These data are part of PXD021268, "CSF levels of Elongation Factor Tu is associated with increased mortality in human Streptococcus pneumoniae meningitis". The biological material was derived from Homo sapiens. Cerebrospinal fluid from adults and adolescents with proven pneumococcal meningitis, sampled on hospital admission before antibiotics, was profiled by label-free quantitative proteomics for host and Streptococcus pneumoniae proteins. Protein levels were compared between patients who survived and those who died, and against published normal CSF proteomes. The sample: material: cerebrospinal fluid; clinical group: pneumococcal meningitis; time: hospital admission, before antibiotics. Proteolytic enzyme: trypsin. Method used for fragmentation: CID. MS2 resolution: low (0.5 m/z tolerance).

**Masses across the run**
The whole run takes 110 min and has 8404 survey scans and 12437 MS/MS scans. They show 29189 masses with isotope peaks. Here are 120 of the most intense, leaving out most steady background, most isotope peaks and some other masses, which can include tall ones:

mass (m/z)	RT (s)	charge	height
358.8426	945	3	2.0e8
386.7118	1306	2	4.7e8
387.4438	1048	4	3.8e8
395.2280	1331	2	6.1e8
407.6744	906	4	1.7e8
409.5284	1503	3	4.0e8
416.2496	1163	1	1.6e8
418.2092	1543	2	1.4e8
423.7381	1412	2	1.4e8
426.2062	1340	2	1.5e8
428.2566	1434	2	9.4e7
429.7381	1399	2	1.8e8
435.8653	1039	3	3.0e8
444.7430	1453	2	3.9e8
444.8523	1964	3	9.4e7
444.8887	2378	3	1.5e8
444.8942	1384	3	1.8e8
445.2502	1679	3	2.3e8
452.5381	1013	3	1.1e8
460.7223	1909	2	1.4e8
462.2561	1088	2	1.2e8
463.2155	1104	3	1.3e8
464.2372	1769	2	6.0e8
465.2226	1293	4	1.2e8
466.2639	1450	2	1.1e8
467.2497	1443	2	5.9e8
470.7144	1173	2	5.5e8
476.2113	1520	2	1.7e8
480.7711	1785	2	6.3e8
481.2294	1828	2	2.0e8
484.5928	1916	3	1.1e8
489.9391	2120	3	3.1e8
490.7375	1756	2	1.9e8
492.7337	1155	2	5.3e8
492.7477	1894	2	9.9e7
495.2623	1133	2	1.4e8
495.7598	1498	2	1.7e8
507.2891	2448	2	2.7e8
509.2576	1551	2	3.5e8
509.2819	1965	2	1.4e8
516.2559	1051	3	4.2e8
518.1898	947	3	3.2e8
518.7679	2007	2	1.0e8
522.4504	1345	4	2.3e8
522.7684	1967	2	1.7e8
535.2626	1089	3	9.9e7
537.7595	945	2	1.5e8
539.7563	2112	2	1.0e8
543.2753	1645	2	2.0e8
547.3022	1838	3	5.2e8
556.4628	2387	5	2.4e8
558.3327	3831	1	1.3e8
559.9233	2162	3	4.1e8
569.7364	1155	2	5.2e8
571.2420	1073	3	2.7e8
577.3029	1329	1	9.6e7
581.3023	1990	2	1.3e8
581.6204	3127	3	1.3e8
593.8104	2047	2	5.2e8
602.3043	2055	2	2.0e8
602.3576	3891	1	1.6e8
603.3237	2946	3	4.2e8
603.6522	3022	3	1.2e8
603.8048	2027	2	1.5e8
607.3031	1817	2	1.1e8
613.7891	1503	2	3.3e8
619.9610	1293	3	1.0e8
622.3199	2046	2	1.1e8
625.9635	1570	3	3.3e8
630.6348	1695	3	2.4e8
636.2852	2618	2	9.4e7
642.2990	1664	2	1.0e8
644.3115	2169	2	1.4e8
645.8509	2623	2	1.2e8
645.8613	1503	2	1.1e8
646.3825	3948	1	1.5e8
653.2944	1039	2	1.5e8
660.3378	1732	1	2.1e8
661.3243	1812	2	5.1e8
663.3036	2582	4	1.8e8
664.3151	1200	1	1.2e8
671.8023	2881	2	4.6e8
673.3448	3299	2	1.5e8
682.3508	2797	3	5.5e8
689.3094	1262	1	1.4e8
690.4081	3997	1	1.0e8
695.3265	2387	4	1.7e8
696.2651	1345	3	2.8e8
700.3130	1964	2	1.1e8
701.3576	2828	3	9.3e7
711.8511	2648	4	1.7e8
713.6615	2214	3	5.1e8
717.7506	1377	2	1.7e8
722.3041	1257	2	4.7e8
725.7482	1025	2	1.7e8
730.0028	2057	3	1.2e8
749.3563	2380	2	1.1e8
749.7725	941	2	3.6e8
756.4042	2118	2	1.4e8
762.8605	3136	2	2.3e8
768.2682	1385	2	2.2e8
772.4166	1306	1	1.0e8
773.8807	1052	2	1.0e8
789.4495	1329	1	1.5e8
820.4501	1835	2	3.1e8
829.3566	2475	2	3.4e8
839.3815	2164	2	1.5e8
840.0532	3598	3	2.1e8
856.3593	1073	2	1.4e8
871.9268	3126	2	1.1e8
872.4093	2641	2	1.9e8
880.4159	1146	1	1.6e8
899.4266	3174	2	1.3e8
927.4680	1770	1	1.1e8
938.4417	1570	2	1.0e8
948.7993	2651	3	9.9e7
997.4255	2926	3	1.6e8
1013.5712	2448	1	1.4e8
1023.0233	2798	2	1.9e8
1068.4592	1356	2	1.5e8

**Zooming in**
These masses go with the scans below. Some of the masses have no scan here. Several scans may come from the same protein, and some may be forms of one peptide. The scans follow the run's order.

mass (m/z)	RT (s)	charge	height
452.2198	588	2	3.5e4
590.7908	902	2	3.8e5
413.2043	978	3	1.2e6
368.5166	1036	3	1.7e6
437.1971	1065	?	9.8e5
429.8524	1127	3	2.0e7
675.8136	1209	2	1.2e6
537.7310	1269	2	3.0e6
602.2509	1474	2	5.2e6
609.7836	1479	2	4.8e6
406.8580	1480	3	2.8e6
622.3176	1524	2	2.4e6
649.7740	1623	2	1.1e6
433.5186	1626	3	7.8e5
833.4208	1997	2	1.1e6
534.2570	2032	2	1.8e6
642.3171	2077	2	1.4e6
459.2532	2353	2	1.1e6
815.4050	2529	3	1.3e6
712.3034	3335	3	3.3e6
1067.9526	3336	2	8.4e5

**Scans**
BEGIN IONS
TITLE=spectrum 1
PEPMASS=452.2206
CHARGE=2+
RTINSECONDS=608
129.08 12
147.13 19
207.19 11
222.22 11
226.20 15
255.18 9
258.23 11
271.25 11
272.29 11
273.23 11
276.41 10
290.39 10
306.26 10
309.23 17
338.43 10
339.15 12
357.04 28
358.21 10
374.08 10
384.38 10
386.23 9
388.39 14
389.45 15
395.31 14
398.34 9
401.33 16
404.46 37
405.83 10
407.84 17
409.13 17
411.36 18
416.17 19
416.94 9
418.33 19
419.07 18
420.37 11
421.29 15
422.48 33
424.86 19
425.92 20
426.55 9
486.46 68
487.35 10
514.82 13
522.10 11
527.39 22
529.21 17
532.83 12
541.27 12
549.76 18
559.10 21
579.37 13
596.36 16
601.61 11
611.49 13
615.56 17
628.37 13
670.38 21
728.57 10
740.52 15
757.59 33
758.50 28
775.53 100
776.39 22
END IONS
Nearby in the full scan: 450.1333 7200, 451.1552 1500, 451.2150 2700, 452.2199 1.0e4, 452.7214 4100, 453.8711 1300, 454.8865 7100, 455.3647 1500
Likeliest peptide: KC(cam)EPLEK
Chance of being right: 99%
Assigned peaks: 147.13 y1+ | 276.41 y2+ | 389.45 y3+ | 486.46 y4+ | 615.56 y5+ | 775.53 y6+ | 418.33 b3+ | 628.37 b5+ | 757.59 b6+ | 271.25 b2-H2O+ | 401.33 b3-NH3+ | 740.52 b6-NH3+ | 487.35 y4+ 13C | 776.39 y6+ 13C

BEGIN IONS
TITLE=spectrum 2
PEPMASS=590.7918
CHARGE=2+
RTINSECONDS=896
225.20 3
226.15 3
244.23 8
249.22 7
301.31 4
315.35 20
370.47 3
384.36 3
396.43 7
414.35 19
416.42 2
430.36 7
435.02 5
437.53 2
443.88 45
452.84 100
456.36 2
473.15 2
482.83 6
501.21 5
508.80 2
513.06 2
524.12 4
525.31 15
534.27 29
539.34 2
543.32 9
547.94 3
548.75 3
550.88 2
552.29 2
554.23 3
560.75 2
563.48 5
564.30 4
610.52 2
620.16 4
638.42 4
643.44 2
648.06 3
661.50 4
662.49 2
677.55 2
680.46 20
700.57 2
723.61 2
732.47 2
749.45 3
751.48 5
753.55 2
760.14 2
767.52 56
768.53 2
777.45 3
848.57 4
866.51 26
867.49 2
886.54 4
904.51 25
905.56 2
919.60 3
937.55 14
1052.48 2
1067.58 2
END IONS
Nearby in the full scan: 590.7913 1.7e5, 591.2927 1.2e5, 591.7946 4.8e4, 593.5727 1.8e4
Likeliest peptide: IYHSHIDAPK
Chance of being right: 99%
Assigned peaks: 244.23 y2+ | 315.35 y3+ | 430.36 y4+ | 543.32 y5+ | 680.46 y6+ | 767.52 y7+ | 384.36 y7++ | 904.51 y8+ | 452.84 y8++ | 1067.58 y9+ | 534.27 y9++ | 414.35 b3+ | 638.42 b5+ | 751.48 b6+ | 866.51 b7+ | 937.55 b8+ | 226.15 y2-H2O+ | 749.45 y7-H2O+ | 886.54 y8-H2O+ | 443.88 y8-H2O++ | 396.43 b3-H2O+ | 848.57 b7-H2O+ | 919.60 b8-H2O+ | 249.22 a2+ | 525.31 y9-H2O++ or y5-H2O+ | 768.53 y7+ 13C | 867.49 b7+ 13C | 905.56 y8+ 13C

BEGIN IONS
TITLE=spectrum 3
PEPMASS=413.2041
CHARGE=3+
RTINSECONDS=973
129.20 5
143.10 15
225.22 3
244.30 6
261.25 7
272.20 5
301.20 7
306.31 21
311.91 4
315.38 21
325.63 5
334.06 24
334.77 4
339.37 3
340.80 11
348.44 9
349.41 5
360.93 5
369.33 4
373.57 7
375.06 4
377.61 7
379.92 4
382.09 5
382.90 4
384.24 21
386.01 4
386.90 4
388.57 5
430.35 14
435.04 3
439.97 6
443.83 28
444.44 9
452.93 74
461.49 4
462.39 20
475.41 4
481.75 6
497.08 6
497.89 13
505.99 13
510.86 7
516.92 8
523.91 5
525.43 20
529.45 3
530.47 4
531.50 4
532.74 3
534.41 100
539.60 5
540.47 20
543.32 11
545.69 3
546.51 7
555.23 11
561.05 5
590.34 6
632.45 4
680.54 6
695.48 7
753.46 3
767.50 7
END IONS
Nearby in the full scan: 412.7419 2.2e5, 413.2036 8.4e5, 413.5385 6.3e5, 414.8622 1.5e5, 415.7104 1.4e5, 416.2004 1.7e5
Relative to scan 2, the neutral mass is about 57.02 Da heavier. Recurring here: scan 2's y3+, y4+, y5+, y6+, y7+, y7++, y8++ and y9++. Shifted by that mass: scan 2's b5+ to 695.48.
Likeliest peptide: (cam)-IYHSHIDAPK
Chance of being right: 85%
Assigned peaks: 244.30 y2+ | 315.38 y3+ | 430.35 y4+ | 543.32 y5+ | 680.54 y6+ | 340.80 y6++ | 767.50 y7+ | 384.24 y7++ | 452.93 y8++ | 534.41 y9++ | 334.06 b2+ | 695.48 b5+ | 348.44 b5++ | 462.39 b7++ | 497.89 b8++ | 443.83 y8-H2O++ | 540.47 b4-H2O+ | 143.10 a1+ | 306.31 a2+ | 525.43 y9-H2O++ or y5-H2O+

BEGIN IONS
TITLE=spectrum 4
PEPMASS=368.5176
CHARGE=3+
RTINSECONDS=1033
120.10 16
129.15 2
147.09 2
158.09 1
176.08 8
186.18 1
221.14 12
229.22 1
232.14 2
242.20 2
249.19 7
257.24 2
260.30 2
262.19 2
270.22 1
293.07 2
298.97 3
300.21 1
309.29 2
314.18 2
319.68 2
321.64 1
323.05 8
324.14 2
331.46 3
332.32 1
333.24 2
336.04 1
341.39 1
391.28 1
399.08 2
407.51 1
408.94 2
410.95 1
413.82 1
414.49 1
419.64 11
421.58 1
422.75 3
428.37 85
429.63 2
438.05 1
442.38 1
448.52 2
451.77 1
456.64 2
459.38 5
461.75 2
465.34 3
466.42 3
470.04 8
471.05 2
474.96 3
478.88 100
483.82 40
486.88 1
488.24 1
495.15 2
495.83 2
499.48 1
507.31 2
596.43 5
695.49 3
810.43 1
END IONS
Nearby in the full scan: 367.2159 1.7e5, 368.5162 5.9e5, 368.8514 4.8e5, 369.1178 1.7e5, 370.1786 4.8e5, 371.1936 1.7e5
Likeliest peptide: FTC(cam)VHQALK
Chance of being right: 99%
Assigned peaks: 459.38 y4+ | 596.43 y5+ | 298.97 y5++ | 695.49 y6+ | 428.37 y7++ | 478.88 y8++ | 249.19 b2+ | 422.75 b7++ | 221.14 a2+ | 419.64 y7-NH3++ or y7-H2O++ | 120.10 immonium F

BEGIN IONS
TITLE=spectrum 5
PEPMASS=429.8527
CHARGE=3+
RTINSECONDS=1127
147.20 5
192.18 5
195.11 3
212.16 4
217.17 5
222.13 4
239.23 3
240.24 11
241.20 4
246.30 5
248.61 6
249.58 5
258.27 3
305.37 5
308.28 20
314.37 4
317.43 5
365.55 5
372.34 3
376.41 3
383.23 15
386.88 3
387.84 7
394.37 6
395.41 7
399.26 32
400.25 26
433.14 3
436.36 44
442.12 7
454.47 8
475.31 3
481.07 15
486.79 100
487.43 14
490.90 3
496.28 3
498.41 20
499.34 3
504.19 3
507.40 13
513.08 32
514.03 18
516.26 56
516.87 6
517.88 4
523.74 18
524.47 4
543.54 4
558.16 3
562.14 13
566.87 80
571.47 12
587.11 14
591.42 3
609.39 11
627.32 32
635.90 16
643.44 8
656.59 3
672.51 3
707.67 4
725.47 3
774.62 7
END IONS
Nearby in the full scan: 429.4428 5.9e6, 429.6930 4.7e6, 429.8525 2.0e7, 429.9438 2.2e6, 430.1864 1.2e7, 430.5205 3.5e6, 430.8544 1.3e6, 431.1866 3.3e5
Likeliest peptide: DFSYNYFGFK
Chance of being right: 60%
Assigned peaks: 147.20 y1+ | 498.41 y4+ | 587.11 y9++ | 627.32 b5+ | 571.47 b9++ | 513.08 b4+ or y8++ | 499.34 y4+ 13C

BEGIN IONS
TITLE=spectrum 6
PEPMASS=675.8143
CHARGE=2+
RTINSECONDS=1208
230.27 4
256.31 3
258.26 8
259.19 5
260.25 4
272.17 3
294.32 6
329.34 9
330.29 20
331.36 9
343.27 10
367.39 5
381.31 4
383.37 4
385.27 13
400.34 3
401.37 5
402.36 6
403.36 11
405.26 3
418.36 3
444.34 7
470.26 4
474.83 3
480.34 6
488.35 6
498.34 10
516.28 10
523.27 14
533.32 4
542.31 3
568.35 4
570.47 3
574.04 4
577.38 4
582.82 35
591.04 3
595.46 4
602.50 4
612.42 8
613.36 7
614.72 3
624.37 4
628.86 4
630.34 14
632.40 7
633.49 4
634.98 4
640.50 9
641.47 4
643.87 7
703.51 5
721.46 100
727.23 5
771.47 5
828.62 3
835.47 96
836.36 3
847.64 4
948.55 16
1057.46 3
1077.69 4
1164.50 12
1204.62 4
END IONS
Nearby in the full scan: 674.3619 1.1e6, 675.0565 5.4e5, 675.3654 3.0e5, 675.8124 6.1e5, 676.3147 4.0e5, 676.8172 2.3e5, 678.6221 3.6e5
Likeliest peptide: SVSEINPTTQM(ox)K
Chance of being right: 99%
Assigned peaks: 294.32 y2+ | 523.27 y4+ | 624.37 y5+ | 721.46 y6+ | 835.47 y7+ | 418.36 y7++ | 948.55 y8+ | 474.83 y8++ | 1077.69 y9+ | 1164.50 y10+ | 582.82 y10++ | 632.40 y11++ | 403.36 b4+ | 516.28 b5+ | 630.34 b6+ | 828.62 b8+ | 1057.46 b10+ | 1204.62 b11+ | 405.26 y3-NH3+ | 256.31 b3-H2O+ | 385.27 b4-H2O+ | 498.34 b5-H2O+ | 612.42 b6-H2O+ | 488.35 a5+ | 836.36 y7+ 13C

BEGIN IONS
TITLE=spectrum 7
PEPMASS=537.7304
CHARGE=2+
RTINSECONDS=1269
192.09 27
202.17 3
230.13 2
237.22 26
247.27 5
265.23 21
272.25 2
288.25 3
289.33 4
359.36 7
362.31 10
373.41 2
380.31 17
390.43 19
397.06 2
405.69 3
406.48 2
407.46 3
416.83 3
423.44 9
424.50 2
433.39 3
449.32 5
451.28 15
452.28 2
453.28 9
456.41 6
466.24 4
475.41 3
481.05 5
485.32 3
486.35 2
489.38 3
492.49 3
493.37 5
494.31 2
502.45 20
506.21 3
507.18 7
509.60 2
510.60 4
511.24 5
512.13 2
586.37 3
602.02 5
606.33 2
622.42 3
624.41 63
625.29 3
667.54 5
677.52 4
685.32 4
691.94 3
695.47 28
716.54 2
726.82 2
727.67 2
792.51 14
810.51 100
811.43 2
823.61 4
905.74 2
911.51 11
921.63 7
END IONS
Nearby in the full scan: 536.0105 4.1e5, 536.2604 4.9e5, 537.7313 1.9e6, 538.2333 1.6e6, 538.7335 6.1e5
Likeliest peptide: YTDASFTNR
Chance of being right: 99%
Assigned peaks: 289.33 y2+ | 390.43 y3+ | 624.41 y5+ | 695.47 y6+ | 810.51 y7+ | 911.51 y8+ | 265.23 b2+ | 380.31 b3+ | 451.28 b4+ | 685.32 b6+ | 272.25 y2-NH3+ | 606.33 y5-H2O+ | 677.52 y6-H2O+ | 792.51 y7-H2O+ | 247.27 b2-H2O+ | 362.31 b3-H2O+ | 237.22 a2+ | 452.28 b4+ 13C | 625.29 y5+ 13C | 811.43 y7+ 13C

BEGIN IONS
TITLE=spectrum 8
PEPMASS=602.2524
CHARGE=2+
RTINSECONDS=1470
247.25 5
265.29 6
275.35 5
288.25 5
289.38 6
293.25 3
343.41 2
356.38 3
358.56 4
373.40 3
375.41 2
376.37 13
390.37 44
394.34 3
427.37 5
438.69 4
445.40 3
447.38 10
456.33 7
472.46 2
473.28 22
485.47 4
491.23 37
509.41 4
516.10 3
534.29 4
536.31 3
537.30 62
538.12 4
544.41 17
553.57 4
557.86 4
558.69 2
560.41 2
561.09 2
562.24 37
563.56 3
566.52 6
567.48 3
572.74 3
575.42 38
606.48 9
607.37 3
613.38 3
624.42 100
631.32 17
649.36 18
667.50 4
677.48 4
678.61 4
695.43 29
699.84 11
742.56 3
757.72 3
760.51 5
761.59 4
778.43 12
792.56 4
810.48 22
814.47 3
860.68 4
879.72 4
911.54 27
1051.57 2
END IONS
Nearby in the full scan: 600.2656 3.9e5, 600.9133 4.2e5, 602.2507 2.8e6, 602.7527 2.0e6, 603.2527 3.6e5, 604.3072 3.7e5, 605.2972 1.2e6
Relative to scan 7, the neutral mass is about 129.04 Da heavier. Recurring here: that scan's y2+, y3+, y5+, y6+, y7+ and y8+. Moved by the same mass: that scan's b2+ to 394.34 (b3+ here), b3+ to 509.41 (b4+ here), b6+ to 814.47 (b7+ here).
Likeliest peptide: EYTDASFTNR
Chance of being right: 99%
Assigned peaks: 289.38 y2+ | 390.37 y3+ | 537.30 y4+ | 624.42 y5+ | 695.43 y6+ | 810.48 y7+ | 911.54 y8+ | 456.33 y8++ | 293.25 b2+ | 394.34 b3+ | 509.41 b4+ | 667.50 b6+ | 814.47 b7+ | 606.48 y5-H2O+ | 677.48 y6-H2O+ | 447.38 y8-H2O++ | 376.37 b3-H2O+ | 491.23 b4-H2O+ | 562.24 b5-H2O+ | 649.36 b6-H2O+ | 265.29 a2+ | 538.12 y4+ 13C

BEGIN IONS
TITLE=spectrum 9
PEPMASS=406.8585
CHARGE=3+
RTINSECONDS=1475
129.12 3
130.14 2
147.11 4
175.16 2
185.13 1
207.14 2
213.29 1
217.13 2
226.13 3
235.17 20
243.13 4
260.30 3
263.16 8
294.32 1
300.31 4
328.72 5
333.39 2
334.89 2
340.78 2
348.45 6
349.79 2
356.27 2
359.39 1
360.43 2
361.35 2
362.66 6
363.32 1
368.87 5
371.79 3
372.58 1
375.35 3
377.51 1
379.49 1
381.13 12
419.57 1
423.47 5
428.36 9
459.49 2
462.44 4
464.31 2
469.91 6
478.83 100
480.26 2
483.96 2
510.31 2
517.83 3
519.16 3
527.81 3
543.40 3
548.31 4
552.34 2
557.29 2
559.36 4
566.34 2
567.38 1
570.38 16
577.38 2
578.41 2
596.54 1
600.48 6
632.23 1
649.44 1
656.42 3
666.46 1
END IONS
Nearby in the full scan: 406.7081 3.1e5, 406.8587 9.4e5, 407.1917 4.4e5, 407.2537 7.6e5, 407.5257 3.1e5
Compared with scan 4, this peptide measures about 115.02 Da heavier. Shared peaks include that scan's y7++ and y8++. Moved by the same mass, divided by the ion's charge: that scan's b7++ to 480.26 (b8++ here).
Likeliest peptide: DFTC(cam)VHQALK
Chance of being right: 99%
Assigned peaks: 147.11 y1+ | 260.30 y2+ | 348.45 y6++ | 428.36 y7++ | 478.83 y8++ | 263.16 b2+ | 381.13 b6++ | 480.26 b8++ | 235.17 a2+

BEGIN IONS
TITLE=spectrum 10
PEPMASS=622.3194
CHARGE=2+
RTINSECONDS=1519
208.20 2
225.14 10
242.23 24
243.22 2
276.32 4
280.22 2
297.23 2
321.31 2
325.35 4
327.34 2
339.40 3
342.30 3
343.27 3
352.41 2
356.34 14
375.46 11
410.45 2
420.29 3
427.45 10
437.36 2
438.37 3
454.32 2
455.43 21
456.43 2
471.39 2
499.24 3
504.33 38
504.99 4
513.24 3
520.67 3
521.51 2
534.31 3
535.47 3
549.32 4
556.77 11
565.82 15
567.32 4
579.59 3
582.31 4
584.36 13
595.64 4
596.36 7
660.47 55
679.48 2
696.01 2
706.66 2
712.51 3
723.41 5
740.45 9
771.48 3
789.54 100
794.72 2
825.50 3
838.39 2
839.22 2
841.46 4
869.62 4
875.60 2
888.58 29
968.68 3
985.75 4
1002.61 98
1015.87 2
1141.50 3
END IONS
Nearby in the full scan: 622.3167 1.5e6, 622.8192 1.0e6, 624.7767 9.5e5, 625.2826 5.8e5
Likeliest peptide: QNLLDD(cam)LVTR
Chance of being right: 45%
Assigned peaks: 276.32 y2+ | 375.46 y3+ | 660.47 y5+ | 888.58 y7+ | 243.22 b2+ | 356.34 b3+ | 584.36 b5+ | 869.62 b7+ | 968.68 b8+ | 471.39 y4-NH3+ | 225.14 b2-H2O+ | 339.40 b3-NH3+ | 567.32 b5-NH3+

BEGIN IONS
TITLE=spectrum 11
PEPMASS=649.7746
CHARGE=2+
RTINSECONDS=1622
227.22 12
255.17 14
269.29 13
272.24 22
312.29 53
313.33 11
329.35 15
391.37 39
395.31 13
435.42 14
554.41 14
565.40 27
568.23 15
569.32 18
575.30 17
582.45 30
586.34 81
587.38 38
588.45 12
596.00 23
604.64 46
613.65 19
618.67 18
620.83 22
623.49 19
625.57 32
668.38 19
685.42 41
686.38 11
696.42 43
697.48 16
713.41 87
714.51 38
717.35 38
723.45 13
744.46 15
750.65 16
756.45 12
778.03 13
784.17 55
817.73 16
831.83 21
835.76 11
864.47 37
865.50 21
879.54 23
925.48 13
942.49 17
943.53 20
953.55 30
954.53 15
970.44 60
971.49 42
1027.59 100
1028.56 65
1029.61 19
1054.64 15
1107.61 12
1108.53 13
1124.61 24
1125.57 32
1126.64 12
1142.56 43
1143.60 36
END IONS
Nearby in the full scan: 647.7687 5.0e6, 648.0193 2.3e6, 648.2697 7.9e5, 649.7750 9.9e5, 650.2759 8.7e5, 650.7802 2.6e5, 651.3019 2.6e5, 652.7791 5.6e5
Likeliest peptide: RDYFMPC(cam)PGR
Chance of being right: 99%
Assigned peaks: 329.35 y3+ | 586.34 y5+ | 717.35 y6+ | 864.47 y7+ | 1027.59 y8+ | 1142.56 y9+ | 272.24 b2+ | 435.42 b3+ | 582.45 b4+ | 713.41 b5+ | 970.44 b7+ | 1124.61 b9+ | 312.29 y3-NH3+ | 569.32 y5-NH3+ | 255.17 b2-NH3+ | 565.40 b4-NH3+ | 1107.61 b9-NH3+ | 942.49 a7+ | 587.38 y5+ 13C | 714.51 b5+ 13C | 865.50 y7+ 13C | 971.49 b7+ 13C | 1028.56 y8+ 13C | 1143.60 y9+ 13C

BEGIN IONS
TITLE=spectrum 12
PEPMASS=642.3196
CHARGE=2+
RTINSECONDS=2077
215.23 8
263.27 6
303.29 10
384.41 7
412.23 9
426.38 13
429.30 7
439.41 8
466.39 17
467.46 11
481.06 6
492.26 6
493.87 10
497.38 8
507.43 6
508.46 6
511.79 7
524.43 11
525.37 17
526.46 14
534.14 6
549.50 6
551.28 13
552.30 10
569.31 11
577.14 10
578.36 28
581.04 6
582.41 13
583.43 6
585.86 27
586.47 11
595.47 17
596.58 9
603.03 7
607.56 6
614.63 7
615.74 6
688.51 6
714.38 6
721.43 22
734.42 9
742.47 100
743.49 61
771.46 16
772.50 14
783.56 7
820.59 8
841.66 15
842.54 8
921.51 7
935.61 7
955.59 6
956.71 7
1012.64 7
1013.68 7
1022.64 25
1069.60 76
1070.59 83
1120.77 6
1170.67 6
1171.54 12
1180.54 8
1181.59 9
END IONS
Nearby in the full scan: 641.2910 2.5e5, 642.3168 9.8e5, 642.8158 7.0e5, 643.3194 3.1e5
Likeliest peptide: LTGGNVFEYGVK
Chance of being right: 99%
Assigned peaks: 303.29 y3+ | 466.39 y4+ | 595.47 y5+ | 742.47 y6+ | 841.66 y7+ | 955.59 y8+ | 1012.64 y9+ | 1069.60 y10+ | 1170.67 y11+ | 585.86 y11++ | 215.23 b2+ | 578.36 y5-NH3+ | 426.38 b5-NH3+ | 524.43 b6-H2O+ | 525.37 b6-NH3+ | 1120.77 b11-NH3+ | 596.58 y5+ 13C | 743.49 y6+ 13C | 842.54 y7+ 13C

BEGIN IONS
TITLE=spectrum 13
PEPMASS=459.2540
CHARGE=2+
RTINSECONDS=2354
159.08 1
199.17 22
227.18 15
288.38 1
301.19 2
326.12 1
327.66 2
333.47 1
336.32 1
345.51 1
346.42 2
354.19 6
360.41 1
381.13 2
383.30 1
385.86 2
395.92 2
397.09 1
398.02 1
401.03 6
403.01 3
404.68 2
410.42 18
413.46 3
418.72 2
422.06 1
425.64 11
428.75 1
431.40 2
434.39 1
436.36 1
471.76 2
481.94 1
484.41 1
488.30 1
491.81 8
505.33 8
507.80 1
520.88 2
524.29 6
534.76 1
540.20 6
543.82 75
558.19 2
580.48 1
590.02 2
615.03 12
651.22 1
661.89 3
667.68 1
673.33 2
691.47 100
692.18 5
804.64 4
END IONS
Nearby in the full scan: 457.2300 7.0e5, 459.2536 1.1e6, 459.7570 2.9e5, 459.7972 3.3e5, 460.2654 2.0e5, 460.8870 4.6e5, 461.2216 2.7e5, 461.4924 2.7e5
Likeliest peptide: IIWDSRK
Chance of being right: 25%
Other candidates: LLE(cam)MRAK 20%; LLWKDSR 10%
Assigned peaks, assuming the first: 505.33 y4+ | 691.47 y5+ | 346.42 y5++ | 804.64 y6+ | 403.01 y6++ | 227.18 b2+ | 413.46 b3+ | 199.17 a2+

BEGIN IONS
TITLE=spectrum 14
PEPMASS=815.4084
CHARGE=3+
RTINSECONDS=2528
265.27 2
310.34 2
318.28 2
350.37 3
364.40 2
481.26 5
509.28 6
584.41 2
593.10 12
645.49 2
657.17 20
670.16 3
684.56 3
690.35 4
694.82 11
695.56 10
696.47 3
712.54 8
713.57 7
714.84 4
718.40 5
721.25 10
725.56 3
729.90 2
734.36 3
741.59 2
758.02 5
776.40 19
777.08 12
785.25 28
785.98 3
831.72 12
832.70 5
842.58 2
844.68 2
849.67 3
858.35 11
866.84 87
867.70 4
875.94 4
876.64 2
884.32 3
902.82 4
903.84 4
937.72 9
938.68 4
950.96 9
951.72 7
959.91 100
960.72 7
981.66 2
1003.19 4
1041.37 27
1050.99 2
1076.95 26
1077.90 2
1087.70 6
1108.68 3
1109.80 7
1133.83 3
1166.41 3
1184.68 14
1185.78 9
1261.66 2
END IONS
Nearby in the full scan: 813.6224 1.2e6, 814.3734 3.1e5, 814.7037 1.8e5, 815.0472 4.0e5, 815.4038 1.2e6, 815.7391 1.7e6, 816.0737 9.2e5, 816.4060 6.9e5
Likeliest peptide: QYAYWYQQ(deam)KPGQAPVLVIYK
Chance of being right: 40%
Other candidates: QYAYWYQQKPGQAPVLVIYK picked at isotope +1 35%; QYAYWYQ(deam)QKPGQAPVLVIYK 15%
Assigned peaks, assuming the first: 310.34 y2+ | 831.72 y7+ | 902.82 y8+ | 1087.70 y10+ | 1184.68 y11+ | 593.10 y11++ | 657.17 y12++ | 866.84 y15++ | 959.91 y16++ | 694.82 y17+++ | 1076.95 y18++ | 712.54 b5+ | 509.28 b4-NH3+ | 858.35 b6-NH3+ or y15-H2O++ | 832.70 y7+ 13C | 1185.78 y11+ 13C

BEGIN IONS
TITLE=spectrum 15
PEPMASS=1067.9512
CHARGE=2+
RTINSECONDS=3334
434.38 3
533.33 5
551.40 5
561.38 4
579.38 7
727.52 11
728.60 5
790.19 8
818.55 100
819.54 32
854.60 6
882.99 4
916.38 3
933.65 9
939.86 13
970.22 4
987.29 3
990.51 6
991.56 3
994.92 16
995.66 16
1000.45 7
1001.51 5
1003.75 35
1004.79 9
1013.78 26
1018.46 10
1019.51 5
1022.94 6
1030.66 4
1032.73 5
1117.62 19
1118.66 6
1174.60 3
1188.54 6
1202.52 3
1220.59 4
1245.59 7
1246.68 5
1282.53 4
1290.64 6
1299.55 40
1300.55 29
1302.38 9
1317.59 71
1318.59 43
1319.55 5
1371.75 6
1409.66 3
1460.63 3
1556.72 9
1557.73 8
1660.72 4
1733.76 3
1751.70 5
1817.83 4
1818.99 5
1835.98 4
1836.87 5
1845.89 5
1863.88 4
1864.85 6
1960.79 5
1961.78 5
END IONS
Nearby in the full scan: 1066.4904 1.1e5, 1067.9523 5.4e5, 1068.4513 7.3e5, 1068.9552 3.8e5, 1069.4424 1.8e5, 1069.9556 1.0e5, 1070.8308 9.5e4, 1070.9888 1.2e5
Likeliest peptide: EQLGEFYEALDC(cam)LC(cam)IPR with a sodium ion in place of a proton (+21.982 Da); the site is not settled
Chance of being right: 90%
Assigned peaks: 818.55 y6+ | 933.65 y7+ | 1117.62 y9+ | 1409.66 y11+ | 1556.72 y12+ | 854.60 y13++ | 882.99 y14++ | 939.86 y15++ | 1003.75 y16++ | 579.38 b5+ | 1018.46 b8+ | 1202.52 b10+ | 1317.59 b11+ | 1863.88 b15+ | 1960.79 b16+ | 916.38 y7-NH3+ | 561.38 b5-H2O+ | 1000.45 b8-H2O+ | 1299.55 b11-H2O+ | 1460.63 b12-NH3+ | 1733.76 b14-NH3+ | 1845.89 b15-H2O+ | 551.40 a5+ | 990.51 a8+ | 1174.60 a10+ | 994.92 y16-H2O++ or y16-NH3++ | 819.54 y6+ 13C | 1019.51 b8+ 13C | 1118.66 y9+ 13C | 1318.59 b11+ 13C | 1557.73 y12+ 13C | 1961.78 b16+ 13C

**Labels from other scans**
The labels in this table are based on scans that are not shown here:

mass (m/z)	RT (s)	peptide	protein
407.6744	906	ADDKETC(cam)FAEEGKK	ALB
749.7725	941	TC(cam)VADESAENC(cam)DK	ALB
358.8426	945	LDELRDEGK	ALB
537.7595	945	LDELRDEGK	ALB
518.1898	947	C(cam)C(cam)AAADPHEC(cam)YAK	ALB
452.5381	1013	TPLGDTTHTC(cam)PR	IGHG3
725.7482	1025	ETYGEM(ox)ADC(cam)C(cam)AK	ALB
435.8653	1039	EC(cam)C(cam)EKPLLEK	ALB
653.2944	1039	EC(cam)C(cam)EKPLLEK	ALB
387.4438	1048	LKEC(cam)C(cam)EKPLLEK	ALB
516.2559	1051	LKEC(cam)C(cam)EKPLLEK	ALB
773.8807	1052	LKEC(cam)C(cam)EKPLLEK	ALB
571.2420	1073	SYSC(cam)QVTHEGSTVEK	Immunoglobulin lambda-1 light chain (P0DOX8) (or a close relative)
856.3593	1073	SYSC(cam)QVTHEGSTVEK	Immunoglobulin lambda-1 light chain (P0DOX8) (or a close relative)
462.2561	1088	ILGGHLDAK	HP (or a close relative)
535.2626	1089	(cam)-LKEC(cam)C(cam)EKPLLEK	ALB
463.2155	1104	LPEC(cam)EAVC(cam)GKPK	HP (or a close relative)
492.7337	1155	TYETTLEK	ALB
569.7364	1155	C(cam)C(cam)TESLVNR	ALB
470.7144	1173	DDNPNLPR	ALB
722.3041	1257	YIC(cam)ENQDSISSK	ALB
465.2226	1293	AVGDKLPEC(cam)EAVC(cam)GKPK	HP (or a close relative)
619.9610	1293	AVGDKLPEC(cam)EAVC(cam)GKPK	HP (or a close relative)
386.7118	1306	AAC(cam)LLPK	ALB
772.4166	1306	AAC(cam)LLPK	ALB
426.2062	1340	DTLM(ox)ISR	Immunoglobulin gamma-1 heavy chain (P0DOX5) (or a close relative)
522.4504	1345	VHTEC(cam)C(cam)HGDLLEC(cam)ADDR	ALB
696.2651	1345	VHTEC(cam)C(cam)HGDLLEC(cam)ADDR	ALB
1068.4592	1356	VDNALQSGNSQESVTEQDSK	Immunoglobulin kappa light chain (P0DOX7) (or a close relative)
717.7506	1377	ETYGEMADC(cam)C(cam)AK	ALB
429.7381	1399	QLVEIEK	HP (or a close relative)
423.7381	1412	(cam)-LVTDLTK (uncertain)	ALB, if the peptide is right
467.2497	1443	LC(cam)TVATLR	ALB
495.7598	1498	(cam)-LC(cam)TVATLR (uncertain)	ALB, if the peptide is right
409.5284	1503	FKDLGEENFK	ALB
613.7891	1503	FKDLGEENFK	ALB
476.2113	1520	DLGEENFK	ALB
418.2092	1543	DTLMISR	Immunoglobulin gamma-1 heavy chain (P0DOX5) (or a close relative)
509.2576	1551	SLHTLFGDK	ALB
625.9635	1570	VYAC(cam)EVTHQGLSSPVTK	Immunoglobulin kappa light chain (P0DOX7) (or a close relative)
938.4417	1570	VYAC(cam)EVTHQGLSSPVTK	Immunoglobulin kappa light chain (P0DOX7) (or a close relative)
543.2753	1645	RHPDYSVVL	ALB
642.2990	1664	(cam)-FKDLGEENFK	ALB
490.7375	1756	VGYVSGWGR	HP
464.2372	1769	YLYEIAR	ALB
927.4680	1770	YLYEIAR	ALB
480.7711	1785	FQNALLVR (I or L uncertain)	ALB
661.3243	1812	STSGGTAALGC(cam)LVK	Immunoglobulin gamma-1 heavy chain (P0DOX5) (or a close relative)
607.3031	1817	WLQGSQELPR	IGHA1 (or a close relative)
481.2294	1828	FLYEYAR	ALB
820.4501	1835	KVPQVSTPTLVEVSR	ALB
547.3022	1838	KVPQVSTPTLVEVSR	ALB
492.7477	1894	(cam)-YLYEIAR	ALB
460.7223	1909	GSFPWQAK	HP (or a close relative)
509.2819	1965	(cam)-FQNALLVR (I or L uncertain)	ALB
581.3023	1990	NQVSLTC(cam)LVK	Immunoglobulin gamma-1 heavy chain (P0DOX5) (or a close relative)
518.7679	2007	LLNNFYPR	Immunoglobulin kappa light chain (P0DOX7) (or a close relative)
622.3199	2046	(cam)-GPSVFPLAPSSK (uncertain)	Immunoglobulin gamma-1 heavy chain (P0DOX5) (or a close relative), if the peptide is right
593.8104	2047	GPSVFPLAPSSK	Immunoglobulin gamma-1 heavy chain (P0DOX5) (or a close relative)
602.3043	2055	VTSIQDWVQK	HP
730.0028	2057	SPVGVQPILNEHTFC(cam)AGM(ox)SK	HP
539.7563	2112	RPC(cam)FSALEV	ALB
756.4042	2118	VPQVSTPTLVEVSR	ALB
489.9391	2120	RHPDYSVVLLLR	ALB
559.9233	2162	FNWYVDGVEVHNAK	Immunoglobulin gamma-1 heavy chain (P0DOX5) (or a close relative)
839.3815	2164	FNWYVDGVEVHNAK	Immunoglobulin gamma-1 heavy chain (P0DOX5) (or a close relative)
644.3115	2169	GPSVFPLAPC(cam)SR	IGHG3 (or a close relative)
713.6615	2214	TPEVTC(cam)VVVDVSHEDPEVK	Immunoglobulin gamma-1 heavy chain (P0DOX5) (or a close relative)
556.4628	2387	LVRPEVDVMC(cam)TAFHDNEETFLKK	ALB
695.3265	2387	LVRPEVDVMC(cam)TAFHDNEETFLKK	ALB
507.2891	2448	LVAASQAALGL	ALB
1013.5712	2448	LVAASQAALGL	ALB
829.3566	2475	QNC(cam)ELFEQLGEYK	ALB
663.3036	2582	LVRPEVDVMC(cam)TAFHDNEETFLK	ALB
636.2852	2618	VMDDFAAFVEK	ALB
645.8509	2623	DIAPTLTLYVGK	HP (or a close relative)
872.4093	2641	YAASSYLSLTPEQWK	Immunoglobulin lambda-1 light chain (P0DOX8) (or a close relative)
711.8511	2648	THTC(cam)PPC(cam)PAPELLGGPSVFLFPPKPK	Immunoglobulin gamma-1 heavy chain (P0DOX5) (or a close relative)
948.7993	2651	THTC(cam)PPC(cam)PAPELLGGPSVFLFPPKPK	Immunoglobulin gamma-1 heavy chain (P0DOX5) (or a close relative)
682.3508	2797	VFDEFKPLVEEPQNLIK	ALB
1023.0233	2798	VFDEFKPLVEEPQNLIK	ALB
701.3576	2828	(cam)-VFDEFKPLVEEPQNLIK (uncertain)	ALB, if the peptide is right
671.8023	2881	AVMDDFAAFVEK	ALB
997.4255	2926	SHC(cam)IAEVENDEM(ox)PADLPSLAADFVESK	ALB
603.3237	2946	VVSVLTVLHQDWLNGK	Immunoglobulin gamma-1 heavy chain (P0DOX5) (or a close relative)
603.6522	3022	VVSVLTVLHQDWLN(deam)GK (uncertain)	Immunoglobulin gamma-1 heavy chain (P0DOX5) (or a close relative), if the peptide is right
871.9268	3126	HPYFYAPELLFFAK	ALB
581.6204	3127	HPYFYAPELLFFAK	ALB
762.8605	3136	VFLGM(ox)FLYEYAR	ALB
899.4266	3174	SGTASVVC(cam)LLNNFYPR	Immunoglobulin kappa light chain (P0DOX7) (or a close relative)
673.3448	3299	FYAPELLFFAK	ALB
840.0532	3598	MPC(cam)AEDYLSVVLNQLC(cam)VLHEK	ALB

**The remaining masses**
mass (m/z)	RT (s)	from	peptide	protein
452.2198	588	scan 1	KC(cam)EPLEK	ORM1 (or a close relative)
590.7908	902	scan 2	IYHSHIDAPK	CP
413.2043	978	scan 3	(cam)-IYHSHIDAPK	CP
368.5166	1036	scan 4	FTC(cam)VHQALK	SERPING1
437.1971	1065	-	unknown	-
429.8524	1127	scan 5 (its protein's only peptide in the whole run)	DFSYNYFGFK (uncertain)	RRM1, if the peptide is right (rests on one peptide)
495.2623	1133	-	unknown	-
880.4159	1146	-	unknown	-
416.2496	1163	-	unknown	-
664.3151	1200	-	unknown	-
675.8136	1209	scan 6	SVSEINPTTQM(ox)K	KNG1
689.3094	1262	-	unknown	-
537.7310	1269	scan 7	YTDASFTNR	CP
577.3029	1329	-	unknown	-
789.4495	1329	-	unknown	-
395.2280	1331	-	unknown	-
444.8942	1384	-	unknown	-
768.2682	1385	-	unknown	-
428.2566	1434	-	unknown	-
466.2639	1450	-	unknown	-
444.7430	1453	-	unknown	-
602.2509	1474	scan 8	EYTDASFTNR	CP
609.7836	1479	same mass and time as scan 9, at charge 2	DFTC(cam)VHQALK	SERPING1
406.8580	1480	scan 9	DFTC(cam)VHQALK	SERPING1
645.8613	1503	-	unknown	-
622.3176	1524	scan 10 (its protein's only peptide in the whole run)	QNLLDD(cam)LVTR (only a guess)	STX8, if the peptide is right (rests on one peptide)
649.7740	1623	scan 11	RDYFMPC(cam)PGR	HPX
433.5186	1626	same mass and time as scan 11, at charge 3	RDYFMPC(cam)PGR	HPX
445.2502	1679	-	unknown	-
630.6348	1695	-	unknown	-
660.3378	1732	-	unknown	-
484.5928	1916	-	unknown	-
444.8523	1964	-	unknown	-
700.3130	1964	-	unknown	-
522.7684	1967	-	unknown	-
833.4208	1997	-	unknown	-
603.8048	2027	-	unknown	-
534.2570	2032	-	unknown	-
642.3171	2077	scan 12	LTGGNVFEYGVK	CFH
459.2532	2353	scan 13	IIWDSRK (only a guess)	-
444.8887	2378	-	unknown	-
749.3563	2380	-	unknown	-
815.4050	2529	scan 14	QYAYWYQQ(deam)KPGQAPVLVIYK (modification uncertain)	IGLV3-25
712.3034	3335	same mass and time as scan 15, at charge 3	EQLGEFYEALDC(cam)LC(cam)IPR plus a sodium ion in place of a proton (+21.982 Da), site not determined	ORM2
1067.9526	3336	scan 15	EQLGEFYEALDC(cam)LC(cam)IPR with a sodium ion in place of a proton (+21.982 Da) (unlocalised)	ORM2
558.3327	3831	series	probably an ethoxylated polymer, one of a series with steps of C2H4O	-
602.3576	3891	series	probably an ethoxylated polymer, one of a series with steps of C2H4O	-
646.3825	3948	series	probably an ethoxylated polymer, one of a series with steps of C2H4O	-
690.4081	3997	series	probably an ethoxylated polymer, one of a series with steps of C2H4O	-

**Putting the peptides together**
- Scans 2, 3, 7 and 8: 3 peptides of Ceruloplasmin (CP, P00450). These scans cover residues 178-187 and 427-436 of its 1065 residues.
- Scans 4 and 9: 2 peptides of Plasma protease C1 inhibitor (SERPING1, P05155). These scans cover residues 202-211 of its 500 residues.